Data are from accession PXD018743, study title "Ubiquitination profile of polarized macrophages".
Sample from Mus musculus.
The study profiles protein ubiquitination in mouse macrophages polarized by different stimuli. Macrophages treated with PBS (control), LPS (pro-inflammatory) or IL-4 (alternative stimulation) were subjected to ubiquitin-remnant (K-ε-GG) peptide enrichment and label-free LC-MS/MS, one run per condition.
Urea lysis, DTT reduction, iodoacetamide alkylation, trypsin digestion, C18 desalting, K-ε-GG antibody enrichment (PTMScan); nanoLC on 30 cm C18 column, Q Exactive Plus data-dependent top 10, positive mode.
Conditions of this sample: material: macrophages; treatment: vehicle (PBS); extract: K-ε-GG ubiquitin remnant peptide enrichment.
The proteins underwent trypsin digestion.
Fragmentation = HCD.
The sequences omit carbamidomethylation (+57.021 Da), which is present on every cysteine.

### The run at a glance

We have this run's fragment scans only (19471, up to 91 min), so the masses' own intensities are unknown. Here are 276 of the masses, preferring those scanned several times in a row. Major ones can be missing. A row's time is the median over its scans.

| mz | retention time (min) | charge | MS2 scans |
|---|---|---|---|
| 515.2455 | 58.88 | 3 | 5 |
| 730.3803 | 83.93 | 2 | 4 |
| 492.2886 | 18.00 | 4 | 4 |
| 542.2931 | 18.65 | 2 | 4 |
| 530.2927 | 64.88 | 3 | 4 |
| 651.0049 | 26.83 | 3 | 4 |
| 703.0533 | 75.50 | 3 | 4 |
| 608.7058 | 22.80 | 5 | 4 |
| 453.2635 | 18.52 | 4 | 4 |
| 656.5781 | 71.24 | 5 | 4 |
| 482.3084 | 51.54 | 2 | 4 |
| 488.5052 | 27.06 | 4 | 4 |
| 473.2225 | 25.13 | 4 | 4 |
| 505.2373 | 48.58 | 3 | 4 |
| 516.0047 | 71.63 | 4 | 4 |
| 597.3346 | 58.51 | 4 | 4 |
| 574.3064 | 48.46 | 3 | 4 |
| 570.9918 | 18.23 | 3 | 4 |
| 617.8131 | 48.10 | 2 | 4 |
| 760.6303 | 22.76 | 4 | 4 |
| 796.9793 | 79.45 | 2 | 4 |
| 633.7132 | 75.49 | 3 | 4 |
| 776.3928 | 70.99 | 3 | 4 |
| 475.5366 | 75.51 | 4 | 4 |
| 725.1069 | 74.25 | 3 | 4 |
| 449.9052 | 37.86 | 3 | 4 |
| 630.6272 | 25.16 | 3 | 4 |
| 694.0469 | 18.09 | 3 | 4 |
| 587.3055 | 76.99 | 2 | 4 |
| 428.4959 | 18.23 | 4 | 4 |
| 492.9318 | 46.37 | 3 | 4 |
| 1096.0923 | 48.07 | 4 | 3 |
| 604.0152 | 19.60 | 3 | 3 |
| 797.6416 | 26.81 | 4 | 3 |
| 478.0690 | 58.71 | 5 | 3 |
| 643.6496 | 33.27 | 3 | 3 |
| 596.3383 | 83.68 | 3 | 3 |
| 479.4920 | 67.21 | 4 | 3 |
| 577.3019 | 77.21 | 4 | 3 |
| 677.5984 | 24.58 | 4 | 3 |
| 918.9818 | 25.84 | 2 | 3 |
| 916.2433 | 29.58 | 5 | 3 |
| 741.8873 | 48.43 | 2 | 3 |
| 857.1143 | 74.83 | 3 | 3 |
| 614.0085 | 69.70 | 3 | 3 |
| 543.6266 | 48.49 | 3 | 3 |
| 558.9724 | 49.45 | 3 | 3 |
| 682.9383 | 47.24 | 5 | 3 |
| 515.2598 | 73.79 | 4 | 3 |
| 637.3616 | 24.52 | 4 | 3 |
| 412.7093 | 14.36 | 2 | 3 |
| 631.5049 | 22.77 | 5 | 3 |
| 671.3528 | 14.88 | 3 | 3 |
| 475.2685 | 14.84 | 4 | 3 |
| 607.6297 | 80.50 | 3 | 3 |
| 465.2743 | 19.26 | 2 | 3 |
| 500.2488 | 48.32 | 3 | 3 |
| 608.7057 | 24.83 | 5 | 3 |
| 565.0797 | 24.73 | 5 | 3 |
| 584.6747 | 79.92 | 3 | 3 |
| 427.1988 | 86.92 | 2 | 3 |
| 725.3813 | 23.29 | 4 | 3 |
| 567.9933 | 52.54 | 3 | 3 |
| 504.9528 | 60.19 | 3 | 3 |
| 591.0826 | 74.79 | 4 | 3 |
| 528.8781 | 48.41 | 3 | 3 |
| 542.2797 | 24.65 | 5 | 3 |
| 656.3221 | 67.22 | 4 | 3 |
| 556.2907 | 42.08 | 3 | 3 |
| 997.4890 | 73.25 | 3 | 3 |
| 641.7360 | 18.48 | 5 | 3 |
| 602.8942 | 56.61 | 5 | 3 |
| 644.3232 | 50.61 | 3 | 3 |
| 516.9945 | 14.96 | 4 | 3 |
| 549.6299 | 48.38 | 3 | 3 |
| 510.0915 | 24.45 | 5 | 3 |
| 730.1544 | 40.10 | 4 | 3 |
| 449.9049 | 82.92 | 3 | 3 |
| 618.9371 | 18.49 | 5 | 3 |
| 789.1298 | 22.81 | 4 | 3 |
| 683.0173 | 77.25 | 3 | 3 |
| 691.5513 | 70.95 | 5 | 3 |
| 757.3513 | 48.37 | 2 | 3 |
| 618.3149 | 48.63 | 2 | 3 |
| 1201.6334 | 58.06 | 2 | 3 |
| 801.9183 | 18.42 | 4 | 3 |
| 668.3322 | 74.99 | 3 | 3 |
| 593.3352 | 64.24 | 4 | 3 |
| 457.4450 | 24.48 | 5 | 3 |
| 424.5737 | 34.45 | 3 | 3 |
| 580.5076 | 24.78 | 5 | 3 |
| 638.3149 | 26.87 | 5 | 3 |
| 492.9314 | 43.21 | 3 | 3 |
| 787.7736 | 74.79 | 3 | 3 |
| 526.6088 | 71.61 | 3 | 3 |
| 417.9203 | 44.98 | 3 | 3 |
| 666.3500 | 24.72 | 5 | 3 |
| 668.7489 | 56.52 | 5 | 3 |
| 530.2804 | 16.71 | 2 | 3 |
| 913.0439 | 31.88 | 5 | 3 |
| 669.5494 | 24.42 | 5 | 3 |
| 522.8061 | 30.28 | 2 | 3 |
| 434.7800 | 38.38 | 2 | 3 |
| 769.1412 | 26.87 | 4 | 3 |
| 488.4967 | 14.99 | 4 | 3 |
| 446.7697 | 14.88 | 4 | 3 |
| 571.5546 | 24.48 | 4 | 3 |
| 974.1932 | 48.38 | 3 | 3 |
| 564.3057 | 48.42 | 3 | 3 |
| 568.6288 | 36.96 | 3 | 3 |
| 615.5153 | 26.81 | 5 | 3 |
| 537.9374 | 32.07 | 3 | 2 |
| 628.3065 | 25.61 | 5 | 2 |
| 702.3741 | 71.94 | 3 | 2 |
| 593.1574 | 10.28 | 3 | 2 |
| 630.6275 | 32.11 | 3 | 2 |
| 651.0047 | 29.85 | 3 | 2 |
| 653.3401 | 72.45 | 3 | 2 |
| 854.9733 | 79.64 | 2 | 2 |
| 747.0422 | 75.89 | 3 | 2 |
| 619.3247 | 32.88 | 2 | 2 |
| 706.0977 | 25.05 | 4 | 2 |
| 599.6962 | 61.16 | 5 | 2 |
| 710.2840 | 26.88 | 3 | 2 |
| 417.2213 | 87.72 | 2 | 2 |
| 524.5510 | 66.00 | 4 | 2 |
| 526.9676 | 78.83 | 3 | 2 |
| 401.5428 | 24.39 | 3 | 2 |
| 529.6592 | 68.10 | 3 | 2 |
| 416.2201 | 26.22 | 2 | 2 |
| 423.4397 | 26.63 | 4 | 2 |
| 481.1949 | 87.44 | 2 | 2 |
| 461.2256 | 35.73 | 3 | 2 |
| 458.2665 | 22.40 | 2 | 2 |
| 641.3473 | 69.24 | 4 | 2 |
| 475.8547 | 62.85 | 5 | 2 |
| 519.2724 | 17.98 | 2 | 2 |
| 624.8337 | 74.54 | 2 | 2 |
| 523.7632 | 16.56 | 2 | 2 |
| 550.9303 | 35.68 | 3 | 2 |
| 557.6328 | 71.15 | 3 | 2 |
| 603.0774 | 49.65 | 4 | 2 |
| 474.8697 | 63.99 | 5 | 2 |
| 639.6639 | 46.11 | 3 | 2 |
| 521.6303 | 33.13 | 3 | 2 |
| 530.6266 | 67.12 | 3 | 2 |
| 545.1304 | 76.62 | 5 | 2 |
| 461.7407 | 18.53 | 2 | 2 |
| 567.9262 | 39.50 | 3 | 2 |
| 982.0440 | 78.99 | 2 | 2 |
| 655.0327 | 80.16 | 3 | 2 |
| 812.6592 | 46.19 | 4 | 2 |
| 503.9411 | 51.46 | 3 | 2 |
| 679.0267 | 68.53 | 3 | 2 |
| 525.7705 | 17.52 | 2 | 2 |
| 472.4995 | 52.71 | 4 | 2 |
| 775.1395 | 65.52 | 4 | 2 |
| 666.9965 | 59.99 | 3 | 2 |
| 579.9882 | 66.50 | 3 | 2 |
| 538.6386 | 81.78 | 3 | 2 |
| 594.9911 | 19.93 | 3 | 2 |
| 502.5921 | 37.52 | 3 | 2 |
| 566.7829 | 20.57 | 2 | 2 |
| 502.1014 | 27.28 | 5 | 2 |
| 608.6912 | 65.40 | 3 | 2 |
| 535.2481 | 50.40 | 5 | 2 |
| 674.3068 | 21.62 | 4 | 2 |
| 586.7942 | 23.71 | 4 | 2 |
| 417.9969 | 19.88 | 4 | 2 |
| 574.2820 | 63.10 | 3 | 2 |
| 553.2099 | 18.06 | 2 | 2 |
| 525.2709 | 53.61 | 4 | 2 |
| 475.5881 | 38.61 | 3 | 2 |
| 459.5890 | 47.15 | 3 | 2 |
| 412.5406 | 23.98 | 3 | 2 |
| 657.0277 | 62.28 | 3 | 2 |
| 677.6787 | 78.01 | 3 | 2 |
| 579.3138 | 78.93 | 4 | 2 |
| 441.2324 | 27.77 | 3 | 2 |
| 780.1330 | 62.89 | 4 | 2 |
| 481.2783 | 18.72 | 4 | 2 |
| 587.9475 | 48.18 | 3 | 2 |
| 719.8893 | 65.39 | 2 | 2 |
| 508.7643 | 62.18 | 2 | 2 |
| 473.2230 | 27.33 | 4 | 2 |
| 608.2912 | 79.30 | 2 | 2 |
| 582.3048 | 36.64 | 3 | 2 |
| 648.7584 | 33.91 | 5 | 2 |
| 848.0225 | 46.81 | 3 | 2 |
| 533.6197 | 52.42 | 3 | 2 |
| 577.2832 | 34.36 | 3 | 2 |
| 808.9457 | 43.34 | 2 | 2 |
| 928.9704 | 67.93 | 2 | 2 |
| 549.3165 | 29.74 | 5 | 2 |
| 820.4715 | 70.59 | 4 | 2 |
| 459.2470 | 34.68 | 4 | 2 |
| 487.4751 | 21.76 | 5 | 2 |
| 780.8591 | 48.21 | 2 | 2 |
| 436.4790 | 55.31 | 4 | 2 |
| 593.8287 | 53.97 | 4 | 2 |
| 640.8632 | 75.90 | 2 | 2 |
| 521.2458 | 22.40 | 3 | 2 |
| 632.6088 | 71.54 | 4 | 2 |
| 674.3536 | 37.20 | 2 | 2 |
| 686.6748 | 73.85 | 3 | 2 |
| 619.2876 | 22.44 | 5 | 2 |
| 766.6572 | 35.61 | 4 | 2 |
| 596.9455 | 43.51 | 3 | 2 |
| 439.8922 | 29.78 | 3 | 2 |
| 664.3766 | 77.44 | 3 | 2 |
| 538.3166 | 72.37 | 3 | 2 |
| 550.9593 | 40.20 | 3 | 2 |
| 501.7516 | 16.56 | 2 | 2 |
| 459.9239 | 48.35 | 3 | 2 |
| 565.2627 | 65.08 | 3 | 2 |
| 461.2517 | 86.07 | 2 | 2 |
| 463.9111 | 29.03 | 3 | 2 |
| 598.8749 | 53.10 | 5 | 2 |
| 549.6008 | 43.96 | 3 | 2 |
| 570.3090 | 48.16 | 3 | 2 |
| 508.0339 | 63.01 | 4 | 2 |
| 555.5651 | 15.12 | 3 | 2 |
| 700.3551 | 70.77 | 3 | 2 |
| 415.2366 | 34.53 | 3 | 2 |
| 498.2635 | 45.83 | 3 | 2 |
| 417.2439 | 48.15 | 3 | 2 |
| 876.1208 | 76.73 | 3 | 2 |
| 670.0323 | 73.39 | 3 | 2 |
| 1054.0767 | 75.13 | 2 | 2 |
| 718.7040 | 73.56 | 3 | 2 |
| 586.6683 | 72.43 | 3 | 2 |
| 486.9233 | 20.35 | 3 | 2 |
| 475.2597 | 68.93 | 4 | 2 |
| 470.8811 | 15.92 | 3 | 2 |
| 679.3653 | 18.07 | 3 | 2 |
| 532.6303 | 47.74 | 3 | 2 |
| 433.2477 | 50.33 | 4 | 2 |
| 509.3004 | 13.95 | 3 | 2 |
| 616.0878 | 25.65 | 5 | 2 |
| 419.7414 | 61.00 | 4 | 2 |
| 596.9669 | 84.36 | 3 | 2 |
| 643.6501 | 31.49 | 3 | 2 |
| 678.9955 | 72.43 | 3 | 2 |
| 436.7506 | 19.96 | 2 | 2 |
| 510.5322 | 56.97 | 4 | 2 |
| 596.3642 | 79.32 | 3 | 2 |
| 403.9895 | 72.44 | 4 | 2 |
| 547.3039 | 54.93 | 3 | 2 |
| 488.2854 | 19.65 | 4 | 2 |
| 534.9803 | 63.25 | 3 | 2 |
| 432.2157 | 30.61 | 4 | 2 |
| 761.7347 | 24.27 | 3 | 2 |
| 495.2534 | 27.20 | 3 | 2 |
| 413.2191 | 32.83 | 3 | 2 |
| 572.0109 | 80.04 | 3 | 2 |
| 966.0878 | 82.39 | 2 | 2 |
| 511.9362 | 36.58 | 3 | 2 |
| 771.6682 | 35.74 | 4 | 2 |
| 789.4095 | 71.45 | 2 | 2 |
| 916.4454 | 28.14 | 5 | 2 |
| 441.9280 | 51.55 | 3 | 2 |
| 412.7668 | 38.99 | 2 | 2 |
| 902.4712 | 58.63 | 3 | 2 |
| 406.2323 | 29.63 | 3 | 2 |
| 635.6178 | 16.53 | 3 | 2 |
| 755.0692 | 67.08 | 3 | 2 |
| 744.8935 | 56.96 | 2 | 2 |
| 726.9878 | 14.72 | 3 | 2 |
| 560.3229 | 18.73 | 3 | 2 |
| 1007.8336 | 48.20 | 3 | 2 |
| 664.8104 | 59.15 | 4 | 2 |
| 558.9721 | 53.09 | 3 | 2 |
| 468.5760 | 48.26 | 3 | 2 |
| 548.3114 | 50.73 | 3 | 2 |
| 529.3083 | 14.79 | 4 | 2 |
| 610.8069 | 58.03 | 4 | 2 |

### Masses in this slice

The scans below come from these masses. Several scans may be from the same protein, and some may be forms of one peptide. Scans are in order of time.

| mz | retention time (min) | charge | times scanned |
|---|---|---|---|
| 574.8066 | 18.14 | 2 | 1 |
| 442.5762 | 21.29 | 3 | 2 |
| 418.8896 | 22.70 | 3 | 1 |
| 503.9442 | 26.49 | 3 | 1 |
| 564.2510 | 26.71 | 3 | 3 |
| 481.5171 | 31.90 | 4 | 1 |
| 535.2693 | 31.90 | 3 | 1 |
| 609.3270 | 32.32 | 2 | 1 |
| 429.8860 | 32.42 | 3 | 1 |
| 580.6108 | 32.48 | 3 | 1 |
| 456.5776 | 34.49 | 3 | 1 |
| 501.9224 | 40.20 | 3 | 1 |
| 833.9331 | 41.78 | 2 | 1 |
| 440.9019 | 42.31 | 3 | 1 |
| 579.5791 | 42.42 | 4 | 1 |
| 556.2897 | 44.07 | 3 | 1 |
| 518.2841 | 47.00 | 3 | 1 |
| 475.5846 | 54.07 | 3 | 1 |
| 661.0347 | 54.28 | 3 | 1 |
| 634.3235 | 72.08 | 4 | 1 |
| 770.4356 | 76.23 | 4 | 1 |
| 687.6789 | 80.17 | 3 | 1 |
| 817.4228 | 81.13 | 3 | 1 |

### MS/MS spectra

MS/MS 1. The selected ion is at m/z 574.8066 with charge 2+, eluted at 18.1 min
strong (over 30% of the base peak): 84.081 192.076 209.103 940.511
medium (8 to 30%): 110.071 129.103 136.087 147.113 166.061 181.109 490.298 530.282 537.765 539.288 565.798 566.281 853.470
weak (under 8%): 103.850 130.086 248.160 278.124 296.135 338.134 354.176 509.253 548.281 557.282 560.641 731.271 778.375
Likeliest peptide: AHSSYLK(+114.04)TK
Probability: 0.99
Lower-ranked matches: none
Source protein: Cellular tumor antigen p53 (Tp53, P02340)
What each peak is: 209.103 b2; 940.511 y7; 84.081 Imm-K-17; 181.109 a2; 539.288 y8^2; 110.071 Imm-H; 530.282 y8-18^2; 853.470 y6; 565.798 prec-18^2; 129.103 y1-18; 490.298 y3; 147.113 y1; 296.135 b3; 278.124 b3-18; 248.160 y2; 130.086 y1-17; 338.134 int(SSY)

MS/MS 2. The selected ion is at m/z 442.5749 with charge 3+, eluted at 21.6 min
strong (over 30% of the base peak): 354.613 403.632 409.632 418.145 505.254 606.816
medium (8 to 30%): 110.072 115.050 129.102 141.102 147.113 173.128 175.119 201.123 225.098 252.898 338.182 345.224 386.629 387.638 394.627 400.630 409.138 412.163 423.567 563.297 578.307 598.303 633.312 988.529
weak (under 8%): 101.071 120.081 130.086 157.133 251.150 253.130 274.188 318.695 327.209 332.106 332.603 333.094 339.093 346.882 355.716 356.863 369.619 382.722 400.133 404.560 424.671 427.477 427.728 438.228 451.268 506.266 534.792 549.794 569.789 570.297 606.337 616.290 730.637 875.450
Likeliest peptide: ISHLK(+114.04)QCAVR
Probability: 0.99
Lower-ranked matches: none
Source protein: Structure-specific endonuclease subunit SLX4 (Slx4, Q6P1D7)
What each peak is: 505.254 y4; 606.816 y9^2; 633.312 y5; 110.072 Imm-H; 345.224 y3; 175.119 y1; 338.182 b3; 173.128 a2; 598.303 y9-17^2; 563.297 y8^2; 988.529 y7; 201.123 b2; 274.188 y2; 875.450 y6; 101.071 Imm-Q; 616.290 y5-17; 438.228 y6^2; 451.268 b4; 253.130 y4^2

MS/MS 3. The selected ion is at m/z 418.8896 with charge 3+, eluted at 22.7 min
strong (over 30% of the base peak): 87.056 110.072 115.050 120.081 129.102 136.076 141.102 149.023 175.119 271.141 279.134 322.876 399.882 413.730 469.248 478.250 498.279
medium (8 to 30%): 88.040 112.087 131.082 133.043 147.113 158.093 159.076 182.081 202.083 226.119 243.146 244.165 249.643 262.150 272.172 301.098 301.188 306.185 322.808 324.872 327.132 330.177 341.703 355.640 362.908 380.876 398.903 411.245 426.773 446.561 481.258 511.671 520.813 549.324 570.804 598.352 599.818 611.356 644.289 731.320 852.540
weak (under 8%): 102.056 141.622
Likeliest peptide: GK(+114.04)EGSALSHVR
Probability: 0.99
Lower-ranked matches: none
Source protein: Protein LSM12 (Lsm12, Q9D0R8)
What each peak is: 498.279 y4; 175.119 y1; 469.248 y9-18^2; 399.882 y10^3; 478.250 y9^2; 413.730 y8^2; 110.072 Imm-H; 411.245 y3; 112.087 Imm-R-17; 611.356 y5; 272.172 a2; 341.703 y6^2; 249.643 y4^2; 306.185 y5^2; 158.093 y1-17; 102.056 Imm-E

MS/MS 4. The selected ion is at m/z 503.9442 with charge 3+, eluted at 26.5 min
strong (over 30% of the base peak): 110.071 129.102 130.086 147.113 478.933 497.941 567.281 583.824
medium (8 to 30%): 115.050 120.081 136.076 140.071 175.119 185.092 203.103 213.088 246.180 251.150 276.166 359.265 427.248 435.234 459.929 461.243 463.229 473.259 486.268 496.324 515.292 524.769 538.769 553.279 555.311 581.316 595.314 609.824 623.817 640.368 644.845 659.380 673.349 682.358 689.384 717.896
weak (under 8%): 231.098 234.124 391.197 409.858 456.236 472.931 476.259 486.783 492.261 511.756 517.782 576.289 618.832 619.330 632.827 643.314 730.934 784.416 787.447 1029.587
Likeliest peptide: ETLHK(+114.04)QYHLVK
Probability: 0.99
Lower-ranked matches: none
Source protein: Legumain (Lgmn, O89017)
What each peak is: 497.941 prec-18^3; 129.102 y1-18; 147.113 y1; 110.071 Imm-H; 130.086 y1-17; 583.824 y8^2; 567.281 b8-18^2; 463.229 b4-18; 623.817 b9-18^2; 359.265 y3; 246.180 y2; 640.368 y9^2; 136.076 Imm-Y; 213.088 b2-18; 251.150 int(LH); 496.324 y4; 659.380 y5; 673.349 b10-18^2; 203.103 a2; 682.358 b10^2; 515.292 y7^2; 427.248 y9^3; 1029.587 y7; 576.289 b8^2; 787.447 y6; 231.098 b2; 632.827 b9^2

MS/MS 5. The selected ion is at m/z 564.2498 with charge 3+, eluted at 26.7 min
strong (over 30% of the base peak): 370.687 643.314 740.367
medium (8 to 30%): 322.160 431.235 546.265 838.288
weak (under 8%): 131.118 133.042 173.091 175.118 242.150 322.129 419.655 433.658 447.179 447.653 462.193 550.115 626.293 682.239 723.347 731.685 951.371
Likeliest peptide: no reliable match

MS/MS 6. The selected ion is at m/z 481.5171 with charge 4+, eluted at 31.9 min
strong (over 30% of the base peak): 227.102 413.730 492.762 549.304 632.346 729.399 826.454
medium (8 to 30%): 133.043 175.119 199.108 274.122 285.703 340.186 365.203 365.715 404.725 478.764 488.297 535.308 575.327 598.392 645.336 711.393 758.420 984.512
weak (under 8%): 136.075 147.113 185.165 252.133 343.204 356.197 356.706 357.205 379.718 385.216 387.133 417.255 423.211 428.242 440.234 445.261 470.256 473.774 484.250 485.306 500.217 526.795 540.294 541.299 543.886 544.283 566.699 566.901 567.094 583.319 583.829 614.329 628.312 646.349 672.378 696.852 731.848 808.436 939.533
Likeliest peptide: KKEVLCPELPPGSAK(+114.04)R
Probability: 0.99
Lower-ranked matches: none
Source protein: Cellular tumor antigen p53 (Tp53, P02340)
What each peak is: 729.399 y6; 413.730 y7^2; 632.346 y5; 227.102 int(PE); 492.762 b8^2; 549.304 b9^2; 826.454 y7; 365.203 y6^2; 575.327 y4; 340.186 int(PEL); 984.512 b8; 175.119 y1; 758.420 b6; 404.725 y7-18^2; 488.297 y3; 199.108 int(PE-28); 274.122 int(LC); 711.393 y6-18; 598.392 b5; 133.043 Imm-C(cam); 387.133 int(CPE); 417.255 y2; 583.319 y10^2; 485.306 b4; 379.718 b6^2; 500.217 int(LCPE); 484.250 b8-17^2; 939.533 y8; 540.294 b9-18^2; 614.329 y5-18; 252.133 int(PPG); 646.349 b11^2; 428.242 b7^2; 356.197 y6-18^2; 808.436 y7-18

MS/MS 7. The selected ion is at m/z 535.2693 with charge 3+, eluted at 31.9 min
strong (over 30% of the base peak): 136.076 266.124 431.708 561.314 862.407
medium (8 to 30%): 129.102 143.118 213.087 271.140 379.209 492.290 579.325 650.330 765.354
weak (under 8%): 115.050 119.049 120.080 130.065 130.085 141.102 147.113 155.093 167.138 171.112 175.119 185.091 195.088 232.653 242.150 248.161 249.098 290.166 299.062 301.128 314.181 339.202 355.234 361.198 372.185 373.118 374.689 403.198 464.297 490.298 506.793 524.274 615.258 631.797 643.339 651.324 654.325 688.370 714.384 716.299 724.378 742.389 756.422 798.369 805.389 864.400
Likeliest peptide: HQIISYPDCK(+114.04)TK
Probability: 0.99
Lower-ranked matches: none
Source protein: Intermembrane lipid transfer protein VPS13B (Vps13b, Q80TY5)
What each peak is: 136.076 Imm-Y; 431.708 y6^2; 862.407 y6; 561.314 b5-18; 266.124 b2; 765.354 y5; 579.325 b5; 379.209 b3; 650.330 y4; 129.102 y1-18; 492.290 b4; 213.087 int(PD); 361.198 b3-18; 724.378 b6-18; 249.098 b2-17; 742.389 b6; 716.299 int(PDCK(+114.04)T); 147.113 y1; 490.298 y3; 290.166 b5^2; 615.258 int(PDCK(+114.04)); 242.150 int(QI); 185.091 int(PD-28); 130.085 y1-17; 248.161 y2; 464.297 a4; 373.118 int(PDC); 355.234 int(QII)

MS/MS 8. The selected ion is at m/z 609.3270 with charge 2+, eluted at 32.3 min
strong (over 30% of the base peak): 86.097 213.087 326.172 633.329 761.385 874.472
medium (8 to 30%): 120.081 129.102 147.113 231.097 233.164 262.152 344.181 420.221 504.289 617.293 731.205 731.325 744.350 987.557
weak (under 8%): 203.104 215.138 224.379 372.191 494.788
Likeliest peptide: ETLLQEK(+114.04)SR
Probability: 0.99
Lower-ranked matches: none
Source protein: Bromodomain adjacent to zinc finger domain protein 1A (Baz1a, O88379)
What each peak is: 86.097 Imm-L/I; 761.385 y5; 633.329 y4; 874.472 y6; 213.087 b2-18; 326.172 b3-18; 504.289 y3; 344.181 b3; 987.557 y7; 231.097 b2; 262.152 y2; 203.104 a2; 372.191 y5-18^2; 215.138 int(TL)

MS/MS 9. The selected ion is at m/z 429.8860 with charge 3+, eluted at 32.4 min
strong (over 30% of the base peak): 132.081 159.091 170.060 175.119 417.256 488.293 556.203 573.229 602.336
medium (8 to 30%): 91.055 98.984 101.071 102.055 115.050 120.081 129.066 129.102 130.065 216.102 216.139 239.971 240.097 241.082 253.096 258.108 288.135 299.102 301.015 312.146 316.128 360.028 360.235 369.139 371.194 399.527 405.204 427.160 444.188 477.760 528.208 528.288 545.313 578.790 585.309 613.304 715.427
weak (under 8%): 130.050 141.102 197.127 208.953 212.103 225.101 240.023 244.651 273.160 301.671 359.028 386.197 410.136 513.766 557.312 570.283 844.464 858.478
Likeliest peptide: WEQELNAK(+114.04)R
Probability: 0.99
Lower-ranked matches: none
Source protein: Histone-lysine N-methyltransferase SUV39H1 (Suv39h1, O54864)
What each peak is: 602.336 y4; 159.091 Imm-W; 488.293 y3; 175.119 y1; 556.203 b4-17; 417.256 y2; 573.229 b4; 240.097 int(EQ-18); 585.309 y4-17; 258.108 int(EQ); 316.128 b2; 102.055 Imm-E; 444.188 b3; 427.160 b3-17; 477.760 y7-18^2; 715.427 y5; 101.071 Imm-Q; 288.135 a2; 371.194 int(QEL); 844.464 y6; 244.651 y3^2; 301.671 y4^2

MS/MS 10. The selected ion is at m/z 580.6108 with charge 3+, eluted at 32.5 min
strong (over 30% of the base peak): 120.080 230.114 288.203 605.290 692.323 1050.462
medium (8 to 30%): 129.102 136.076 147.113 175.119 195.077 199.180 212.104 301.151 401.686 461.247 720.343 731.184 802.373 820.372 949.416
Likeliest peptide: TQAFK(+114.04)TEQSSDDLR
Probability: 0.99
Lower-ranked matches: none
Source protein: Intermembrane lipid transfer protein VPS13B (Vps13b, Q80TY5)
What each peak is: 288.203 y2; 230.114 b2; 692.323 y6; 1050.462 y9; 120.080 Imm-F; 605.290 y5; 949.416 y8; 461.247 int(AFK(+114.04)); 820.372 y7; 175.119 y1; 301.151 b3; 720.343 y11^2; 212.104 b2-18; 802.373 y7-18; 401.686 y7-18^2

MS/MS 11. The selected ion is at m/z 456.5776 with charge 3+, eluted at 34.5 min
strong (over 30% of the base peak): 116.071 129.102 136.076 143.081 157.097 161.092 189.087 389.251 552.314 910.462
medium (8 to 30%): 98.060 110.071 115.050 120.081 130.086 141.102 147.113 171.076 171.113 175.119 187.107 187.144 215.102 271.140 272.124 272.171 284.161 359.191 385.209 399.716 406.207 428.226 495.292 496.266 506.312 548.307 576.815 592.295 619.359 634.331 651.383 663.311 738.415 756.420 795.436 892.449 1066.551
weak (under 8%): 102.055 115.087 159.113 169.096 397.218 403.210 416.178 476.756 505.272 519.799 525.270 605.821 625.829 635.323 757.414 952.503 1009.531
Likeliest peptide: STIGVDGSVYK(+114.04)K
Probability: 0.99
Lower-ranked matches: none
Source protein: Hexokinase-2 (Hk2, O08528)
What each peak is: 129.102 y1-18; 552.314 y3; 910.462 y7; 161.092 a2; 189.087 b2; 389.251 y2; 136.076 Imm-Y; 157.097 int(GV); 651.383 y4; 795.436 y6; 284.161 b3-18; 1066.551 y9; 171.113 int(IG); 147.113 y1; 406.207 int(YK(+114.04)); 738.415 y5; 187.107 int(SV); 215.102 int(VD); 272.124 int(GVD); 171.076 b2-18; 359.191 b4; 892.449 y7-18; 130.086 y1-17; 385.209 int(IGVD); 496.266 y8-18^2; 505.272 y8^2; 169.096 int(SV-18); 1009.531 y8; 525.270 y9-17^2; 159.113 int(SV-28)

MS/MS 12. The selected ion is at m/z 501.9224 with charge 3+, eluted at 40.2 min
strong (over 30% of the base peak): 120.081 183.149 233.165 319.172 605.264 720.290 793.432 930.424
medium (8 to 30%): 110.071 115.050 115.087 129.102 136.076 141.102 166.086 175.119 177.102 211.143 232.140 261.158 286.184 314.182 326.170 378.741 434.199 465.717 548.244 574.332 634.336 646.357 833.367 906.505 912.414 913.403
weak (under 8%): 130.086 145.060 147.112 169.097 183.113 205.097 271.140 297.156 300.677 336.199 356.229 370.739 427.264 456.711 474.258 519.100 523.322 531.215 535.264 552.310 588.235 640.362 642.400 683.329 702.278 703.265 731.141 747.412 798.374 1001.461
Likeliest peptide: FLK(+114.04)APLDGNDSGR
Probability: 0.99
Lower-ranked matches: none
Source protein: Bromodomain adjacent to zinc finger domain protein 1A (Baz1a, O88379)
What each peak is: 120.081 Imm-F; 233.165 a2; 720.290 y7; 605.264 y6; 183.149 int(PL-28); 319.172 y3; 930.424 y9; 314.182 int(K(+114.04)A); 211.143 int(PL); 175.119 y1; 434.199 y4; 548.244 y5; 574.332 b4; 141.102 int(AP-28); 261.158 b2; 913.403 y9-17; 465.717 y9^2; 232.140 y2; 326.170 int(PLD); 833.367 y8; 912.414 y9-18; 703.265 y7-17; 427.264 int(LK(+114.04)A); 336.199 b5^2; 456.711 y9-18^2; 1001.461 y10; 702.278 y7-18; 588.235 y6-17; 356.229 int(LK(+114.04)); 145.060 int(SG); 169.097 int(AP); 531.215 y5-17

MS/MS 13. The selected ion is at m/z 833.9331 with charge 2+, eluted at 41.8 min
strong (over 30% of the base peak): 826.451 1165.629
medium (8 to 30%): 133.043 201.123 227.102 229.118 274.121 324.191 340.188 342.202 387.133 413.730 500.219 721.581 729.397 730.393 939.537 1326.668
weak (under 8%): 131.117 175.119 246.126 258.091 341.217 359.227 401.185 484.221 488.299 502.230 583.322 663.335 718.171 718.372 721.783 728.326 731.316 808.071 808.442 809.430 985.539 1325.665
Relative to scan 6, this peptide measures about 256.19 Da lighter. Shared peaks include that scan's y1, y3, y6, y7, y7^2, y8 and y10^2. Shifted by that mass: scan 6's b4 to 229.118 (b2 here), b5 to 342.202 (b3 here), b6 to 502.230 (b4 here), b8 to 728.326 (b6 here).
Likeliest peptide: EVLCPELPPGSAK(+114.04)R
Probability: 0.99
Lower-ranked matches: none
Source protein: Cellular tumor antigen p53 (Tp53, P02340)
What each peak is: 826.451 y7; 1165.629 y10; 229.118 b2; 342.202 b3; 201.123 a2; 133.043 Imm-C(cam); 340.188 int(PEL); 227.102 int(PE); 413.730 y7^2; 387.133 int(CPE); 324.191 b3-18; 500.219 int(LCPE); 729.397 y6; 939.537 y8; 274.121 int(LC); 502.230 b4; 583.322 y10^2; 1325.665 y11; 809.430 y7-17; 728.326 b6; 808.442 y7-18; 663.335 y11^2; 484.221 b4-18; 258.091 int(CP); 488.299 y3; 246.126 int(LC-28); 175.119 y1

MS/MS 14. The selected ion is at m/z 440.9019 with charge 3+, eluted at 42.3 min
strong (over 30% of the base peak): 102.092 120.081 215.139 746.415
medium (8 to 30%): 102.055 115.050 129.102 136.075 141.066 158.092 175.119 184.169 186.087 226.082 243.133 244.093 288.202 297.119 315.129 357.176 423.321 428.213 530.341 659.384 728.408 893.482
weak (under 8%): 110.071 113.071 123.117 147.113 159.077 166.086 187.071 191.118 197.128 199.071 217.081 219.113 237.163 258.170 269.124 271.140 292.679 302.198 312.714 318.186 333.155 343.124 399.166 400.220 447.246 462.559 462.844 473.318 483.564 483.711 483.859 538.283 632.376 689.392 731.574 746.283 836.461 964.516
Likeliest peptide: LENAFSEK(+114.04)IR
Probability: 0.99
Lower-ranked matches: none
Source protein: Structure-specific endonuclease subunit SLX4 (Slx4, Q6P1D7)
What each peak is: 120.081 Imm-F; 746.415 y5; 215.139 a2; 288.202 y2; 175.119 y1; 102.055 Imm-E; 893.482 y6; 530.341 y3; 158.092 y1-17; 243.133 b2; 659.384 y4; 186.087 int(NA); 357.176 b3; 428.213 b4; 244.093 int(EN); 226.082 int(EN-18); 728.408 y5-18; 297.119 int(ENA-18); 315.129 int(ENA); 964.516 y7; 333.155 int(NAF); 191.118 int(AF-28); 400.220 a4; 447.246 y6^2; 199.071 int(SE-18); 219.113 int(AF); 217.081 int(SE)

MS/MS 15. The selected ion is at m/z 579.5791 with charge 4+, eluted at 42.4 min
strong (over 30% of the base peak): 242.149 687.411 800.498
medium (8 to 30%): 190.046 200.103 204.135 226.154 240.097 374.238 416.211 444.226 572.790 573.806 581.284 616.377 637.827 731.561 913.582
Likeliest peptide: LQQAAQQHIQQQLLAK(+114.04)QVK
Probability: 0.90
Lower-ranked matches: none
Source protein: G patch domain-containing protein 8 (Gpatch8, A2A6A1)
What each peak is: 687.411 y5; 800.498 y6; 242.149 b2; 616.377 y4; 913.582 y7; 637.827 b11^2; 573.806 b10^2; 200.103 int(QA); 444.226 b8-18^2; 374.238 y3

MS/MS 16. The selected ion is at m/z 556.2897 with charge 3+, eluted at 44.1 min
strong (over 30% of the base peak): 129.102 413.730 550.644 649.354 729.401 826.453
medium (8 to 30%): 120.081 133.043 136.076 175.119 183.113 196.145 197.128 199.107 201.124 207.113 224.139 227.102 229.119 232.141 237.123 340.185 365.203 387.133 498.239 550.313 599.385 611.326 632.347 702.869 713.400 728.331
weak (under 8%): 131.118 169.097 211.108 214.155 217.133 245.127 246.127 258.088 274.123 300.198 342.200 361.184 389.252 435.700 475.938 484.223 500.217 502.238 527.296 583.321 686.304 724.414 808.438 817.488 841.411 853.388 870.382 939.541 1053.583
Same neutral mass as scan 13, at another charge, but 2 min later. Shared peaks include that scan's b4, b6, y1, y6, y7, y7^2, y8 and y10^2.
Likeliest peptide: EVLCPELPPGSAK(+114.04)R
Probability: 0.99
Lower-ranked matches: none
Source protein: Cellular tumor antigen p53 (Tp53, P02340)
What each peak is: 413.730 y7^2; 729.401 y6; 826.453 y7; 227.102 int(PE); 365.203 y6^2; 340.185 int(PEL); 201.124 a2; 387.133 int(CPE); 632.347 y5; 133.043 Imm-C(cam); 728.331 b6; 229.119 b2; 175.119 y1; 199.107 int(PE-28); 583.321 y10^2; 502.238 b4; 274.123 int(LC); 484.223 b4-18; 841.411 b7; 500.217 int(LCPE); 808.438 y7-18; 939.541 y8; 246.127 int(LC-28); 342.200 b3; 258.088 int(CP); 211.108 b2-18

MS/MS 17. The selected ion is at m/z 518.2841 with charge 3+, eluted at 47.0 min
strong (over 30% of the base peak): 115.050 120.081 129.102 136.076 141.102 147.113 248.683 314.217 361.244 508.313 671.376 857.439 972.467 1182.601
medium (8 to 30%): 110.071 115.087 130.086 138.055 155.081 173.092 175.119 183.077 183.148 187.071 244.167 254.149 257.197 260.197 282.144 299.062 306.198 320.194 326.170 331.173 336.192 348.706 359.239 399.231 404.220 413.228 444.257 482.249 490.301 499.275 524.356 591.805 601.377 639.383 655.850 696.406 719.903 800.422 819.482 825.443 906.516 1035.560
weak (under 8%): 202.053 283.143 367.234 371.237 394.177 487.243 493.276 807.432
Likeliest peptide: K(+114.04)KPLDGEYFTLK
Probability: 0.85
Lower-ranked matches: KK(+114.04)PLDGEYFTLK [0.15]
Source protein: Cellular tumor antigen p53 (Tp53, P02340)
What each peak is, assuming the first: 136.076 Imm-Y; 671.376 y5; 129.102 y1-18; 508.313 y4; 120.081 Imm-F; 147.113 y1; 1182.601 y10; 857.439 y7; 361.244 y3; 972.467 y8; 260.197 y2; 591.805 y10^2; 130.086 y1-17; 800.422 y6; 696.406 b5; 187.071 int(GE); 336.192 y5^2; 348.706 b5^2; 655.850 y11^2; 326.170 int(PLD); 490.301 y4-18; 371.237 b2

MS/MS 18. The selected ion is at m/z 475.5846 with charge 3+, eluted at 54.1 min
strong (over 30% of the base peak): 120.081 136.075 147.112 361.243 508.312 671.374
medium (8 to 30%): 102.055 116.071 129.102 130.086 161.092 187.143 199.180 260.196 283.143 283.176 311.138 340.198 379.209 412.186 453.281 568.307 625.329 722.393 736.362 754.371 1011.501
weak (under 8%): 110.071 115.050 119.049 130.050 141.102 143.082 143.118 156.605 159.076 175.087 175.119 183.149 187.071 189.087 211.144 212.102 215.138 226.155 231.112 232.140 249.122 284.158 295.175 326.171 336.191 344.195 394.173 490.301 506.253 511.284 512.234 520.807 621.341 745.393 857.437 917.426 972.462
Against scan 17, this peptide measures about 128.10 Da lighter. Recurring here: scan 17's y1, y2, y3, y4, y5, y5^2, y7 and y8. Shifted by that mass: that scan's b5 to 568.307 (b4 here).
Likeliest peptide: K(+114.04)PLDGEYFTLK
Probability: 0.99
Lower-ranked matches: none
Source protein: Cellular tumor antigen p53 (Tp53, P02340)
What each peak is: 136.075 Imm-Y; 508.312 y4; 120.081 Imm-F; 671.374 y5; 361.243 y3; 147.112 y1; 102.055 Imm-E; 754.371 b6; 625.329 b5; 260.196 y2; 129.102 y1-18; 130.086 y1-17; 340.198 b2; 568.307 b4; 453.281 b3; 187.143 int(TL-28); 736.362 b6-18; 283.143 int(YF-28); 412.186 int(YFT); 311.138 int(YF); 394.173 int(YFT-18); 183.149 int(PL-28); 187.071 int(GE); 490.301 y4-18; 336.191 y5^2; 215.138 int(TL); 972.462 y8; 326.171 int(PLD); 249.122 int(FT); 857.437 y7; 231.112 int(FT-18); 211.144 int(PL); 512.234 int(PLDGE); 159.076 int(GE-28); 917.426 b7

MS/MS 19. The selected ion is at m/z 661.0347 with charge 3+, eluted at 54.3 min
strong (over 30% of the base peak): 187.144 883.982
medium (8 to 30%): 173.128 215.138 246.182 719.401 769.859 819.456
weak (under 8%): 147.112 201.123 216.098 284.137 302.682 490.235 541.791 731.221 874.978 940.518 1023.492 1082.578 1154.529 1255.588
Likeliest peptide: TLESLK(+114.04)LSHEQLLEVK
Probability: 0.90
Lower-ranked matches: none
Source protein: Hexokinase-2 (Hk2, O08528)
What each peak is: 187.144 a2; 883.982 y14^2; 173.128 int(SL-28); 215.138 b2; 819.456 y13^2; 246.182 y2; 719.401 y11^2; 201.123 int(SL); 874.978 y14-18^2; 147.112 y1; 1082.578 y9; 940.518 y15^2; 541.791 y9^2

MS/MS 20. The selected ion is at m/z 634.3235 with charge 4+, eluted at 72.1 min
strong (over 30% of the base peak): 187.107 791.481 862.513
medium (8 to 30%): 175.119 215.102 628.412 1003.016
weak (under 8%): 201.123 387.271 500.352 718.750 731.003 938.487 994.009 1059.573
Likeliest peptide: DVSDIEDDKDGIQK(+114.04)AYQILVR
Probability: 0.65
Lower-ranked matches: DVSDIEDDK(+114.04)DGIQKAYQILVR [0.30]
Source protein: Hexokinase-2 (Hk2, O08528)
What each peak is, assuming the first: 187.107 a2; 862.513 y7; 791.481 y6; 215.102 b2; 628.412 y5; 175.119 y1; 1003.016 y16^2; 387.271 y3; 500.352 y4; 994.009 y16-18^2; 938.487 y15^2; 1059.573 y17^2

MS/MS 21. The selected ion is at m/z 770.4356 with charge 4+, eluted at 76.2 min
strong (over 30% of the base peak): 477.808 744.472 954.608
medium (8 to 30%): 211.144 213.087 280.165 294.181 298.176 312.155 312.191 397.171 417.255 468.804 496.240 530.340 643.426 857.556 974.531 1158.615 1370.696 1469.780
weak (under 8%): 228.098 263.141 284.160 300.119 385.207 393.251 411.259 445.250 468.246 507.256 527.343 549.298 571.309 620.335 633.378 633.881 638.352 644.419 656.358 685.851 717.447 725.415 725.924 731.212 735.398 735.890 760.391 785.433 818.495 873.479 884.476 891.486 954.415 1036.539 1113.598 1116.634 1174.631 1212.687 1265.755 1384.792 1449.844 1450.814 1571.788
Likeliest peptide: ASSPISLPPVTHLDLTPSPDVPLTILK(+114.04)R
Probability: 0.90
Lower-ranked matches: none
Source protein: Legumain (Lgmn, O89017)
What each peak is: 954.608 y7; 744.472 y5; 477.808 y7^2; 213.087 int(PD); 397.171 int(PSPD); 530.340 y3; 643.426 y4; 857.556 y6; 211.144 int(PI); 280.165 int(SPI-18); 468.804 y7-18^2; 312.155 int(PDV); 417.255 y2; 298.176 int(SPI); 312.191 int(LTP); 294.181 int(PPV); 496.240 int(PSPDV); 638.352 b7-18; 228.098 b3-18; 527.343 y8^2; 1265.755 y10; 1449.844 y12; 633.881 y10^2 13C; 411.259 int(PISL); 656.358 b7; 633.378 y10^2; 385.207 int(SSPI); 300.119 int(SPD); 725.415 y12^2; 735.398 b8-18

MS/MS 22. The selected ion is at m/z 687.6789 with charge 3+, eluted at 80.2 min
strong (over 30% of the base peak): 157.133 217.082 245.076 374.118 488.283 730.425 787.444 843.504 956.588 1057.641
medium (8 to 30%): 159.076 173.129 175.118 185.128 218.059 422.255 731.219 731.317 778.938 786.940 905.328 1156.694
Likeliest peptide: ASGCEGEDVVTLLK(+114.04)EAIR
Probability: 0.99
Lower-ranked matches: none
Source protein: Hexokinase-2 (Hk2, O08528)
What each peak is: 843.504 y6; 730.425 y5; 1057.641 y8; 488.283 y4; 956.588 y7; 245.076 int(ED); 217.082 int(ED-28); 157.133 int(AI-28); 1156.694 y9; 905.328 b9; 175.118 y1; 778.938 y13^2; 422.255 y6^2; 218.059 int(GC); 159.076 b2; 185.128 int(AI)

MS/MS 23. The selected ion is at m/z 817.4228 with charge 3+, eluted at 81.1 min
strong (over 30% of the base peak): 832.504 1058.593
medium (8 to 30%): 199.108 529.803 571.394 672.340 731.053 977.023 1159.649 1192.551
Likeliest peptide: GVLK(+114.04)DYTGEDVTPENFLAVLR
Probability: 0.90
Lower-ranked matches: none
Source protein: Legumain (Lgmn, O89017)
What each peak is: 1058.593 y9; 832.504 y7; 529.803 y9^2; 672.340 int(PENFLA); 571.394 y5; 1192.551 b10; 1159.649 y10; 199.108 int(TP)

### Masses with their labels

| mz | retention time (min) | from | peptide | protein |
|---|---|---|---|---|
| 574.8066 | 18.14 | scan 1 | AHSSYLK(+114.04)TK | Tp53 |
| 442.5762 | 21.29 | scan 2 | ISHLK(+114.04)QCAVR | Slx4 |
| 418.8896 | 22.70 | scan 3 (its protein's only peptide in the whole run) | GK(+114.04)EGSALSHVR | Lsm12 (rests on one peptide) |
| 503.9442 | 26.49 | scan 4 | ETLHK(+114.04)QYHLVK | Lgmn |
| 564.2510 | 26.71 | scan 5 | unknown | - |
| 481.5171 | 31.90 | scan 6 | KKEVLCPELPPGSAK(+114.04)R | Tp53 |
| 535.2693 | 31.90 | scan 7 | HQIISYPDCK(+114.04)TK | Vps13b |
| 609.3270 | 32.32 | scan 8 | ETLLQEK(+114.04)SR | Baz1a |
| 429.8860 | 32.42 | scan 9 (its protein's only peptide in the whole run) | WEQELNAK(+114.04)R | Suv39h1 (rests on one peptide) |
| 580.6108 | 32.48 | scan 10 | TQAFK(+114.04)TEQSSDDLR | Vps13b |
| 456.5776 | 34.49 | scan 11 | STIGVDGSVYK(+114.04)K | Hk2 |
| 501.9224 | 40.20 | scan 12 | FLK(+114.04)APLDGNDSGR | Baz1a |
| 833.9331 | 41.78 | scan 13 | EVLCPELPPGSAK(+114.04)R | Tp53 |
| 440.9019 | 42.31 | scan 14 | LENAFSEK(+114.04)IR | Slx4 |
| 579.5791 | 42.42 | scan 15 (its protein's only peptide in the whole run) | LQQAAQQHIQQQLLAK(+114.04)QVK | Gpatch8 (rests on one peptide) |
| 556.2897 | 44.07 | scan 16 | EVLCPELPPGSAK(+114.04)R | Tp53 |
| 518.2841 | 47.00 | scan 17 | K(+114.04)KPLDGEYFTLK (site uncertain) | Tp53 |
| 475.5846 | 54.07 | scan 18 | K(+114.04)PLDGEYFTLK | Tp53 |
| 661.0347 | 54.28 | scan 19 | TLESLK(+114.04)LSHEQLLEVK | Hk2 |
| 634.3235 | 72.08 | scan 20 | DVSDIEDDKDGIQK(+114.04)AYQILVR (site uncertain) | Hk2 |
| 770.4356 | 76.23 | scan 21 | ASSPISLPPVTHLDLTPSPDVPLTILK(+114.04)R | Lgmn |
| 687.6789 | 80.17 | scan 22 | ASGCEGEDVVTLLK(+114.04)EAIR | Hk2 |
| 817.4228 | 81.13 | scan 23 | GVLK(+114.04)DYTGEDVTPENFLAVLR | Lgmn |

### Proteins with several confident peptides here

- Scans 1, 6, 13, 16, 17 and 18: 5 peptides of Cellular tumor antigen p53 (Tp53, P02340). These scans cover residues 288-303, 317-328 and 361-369 of its 390 residues.
- Scans 2 and 14: 2 peptides of Structure-specific endonuclease subunit SLX4 (Slx4, Q6P1D7). These scans cover residues 174-183 and 268-277 of its 1565 residues.
- Scans 4, 21 and 23: 3 peptides of Legumain (Lgmn, O89017). These scans cover residues 100-120, 251-261 and 292-319 of its 435 residues.
- Scans 7 and 10: 2 peptides of Intermembrane lipid transfer protein VPS13B (Vps13b, Q80TY5). These scans cover residues 2263-2276 and 3269-3280 of its 3993 residues.
- Scans 8 and 12: 2 peptides of Bromodomain adjacent to zinc finger domain protein 1A (Baz1a, O88379). These scans cover residues 922-930 and 1096-1108 of its 1555 residues.
- Scans 11, 19, 20 and 22: 4 peptides of Hexokinase-2 (Hk2, O08528). These scans cover residues 338-358, 408-419, 473-488 and 625-642 of its 917 residues.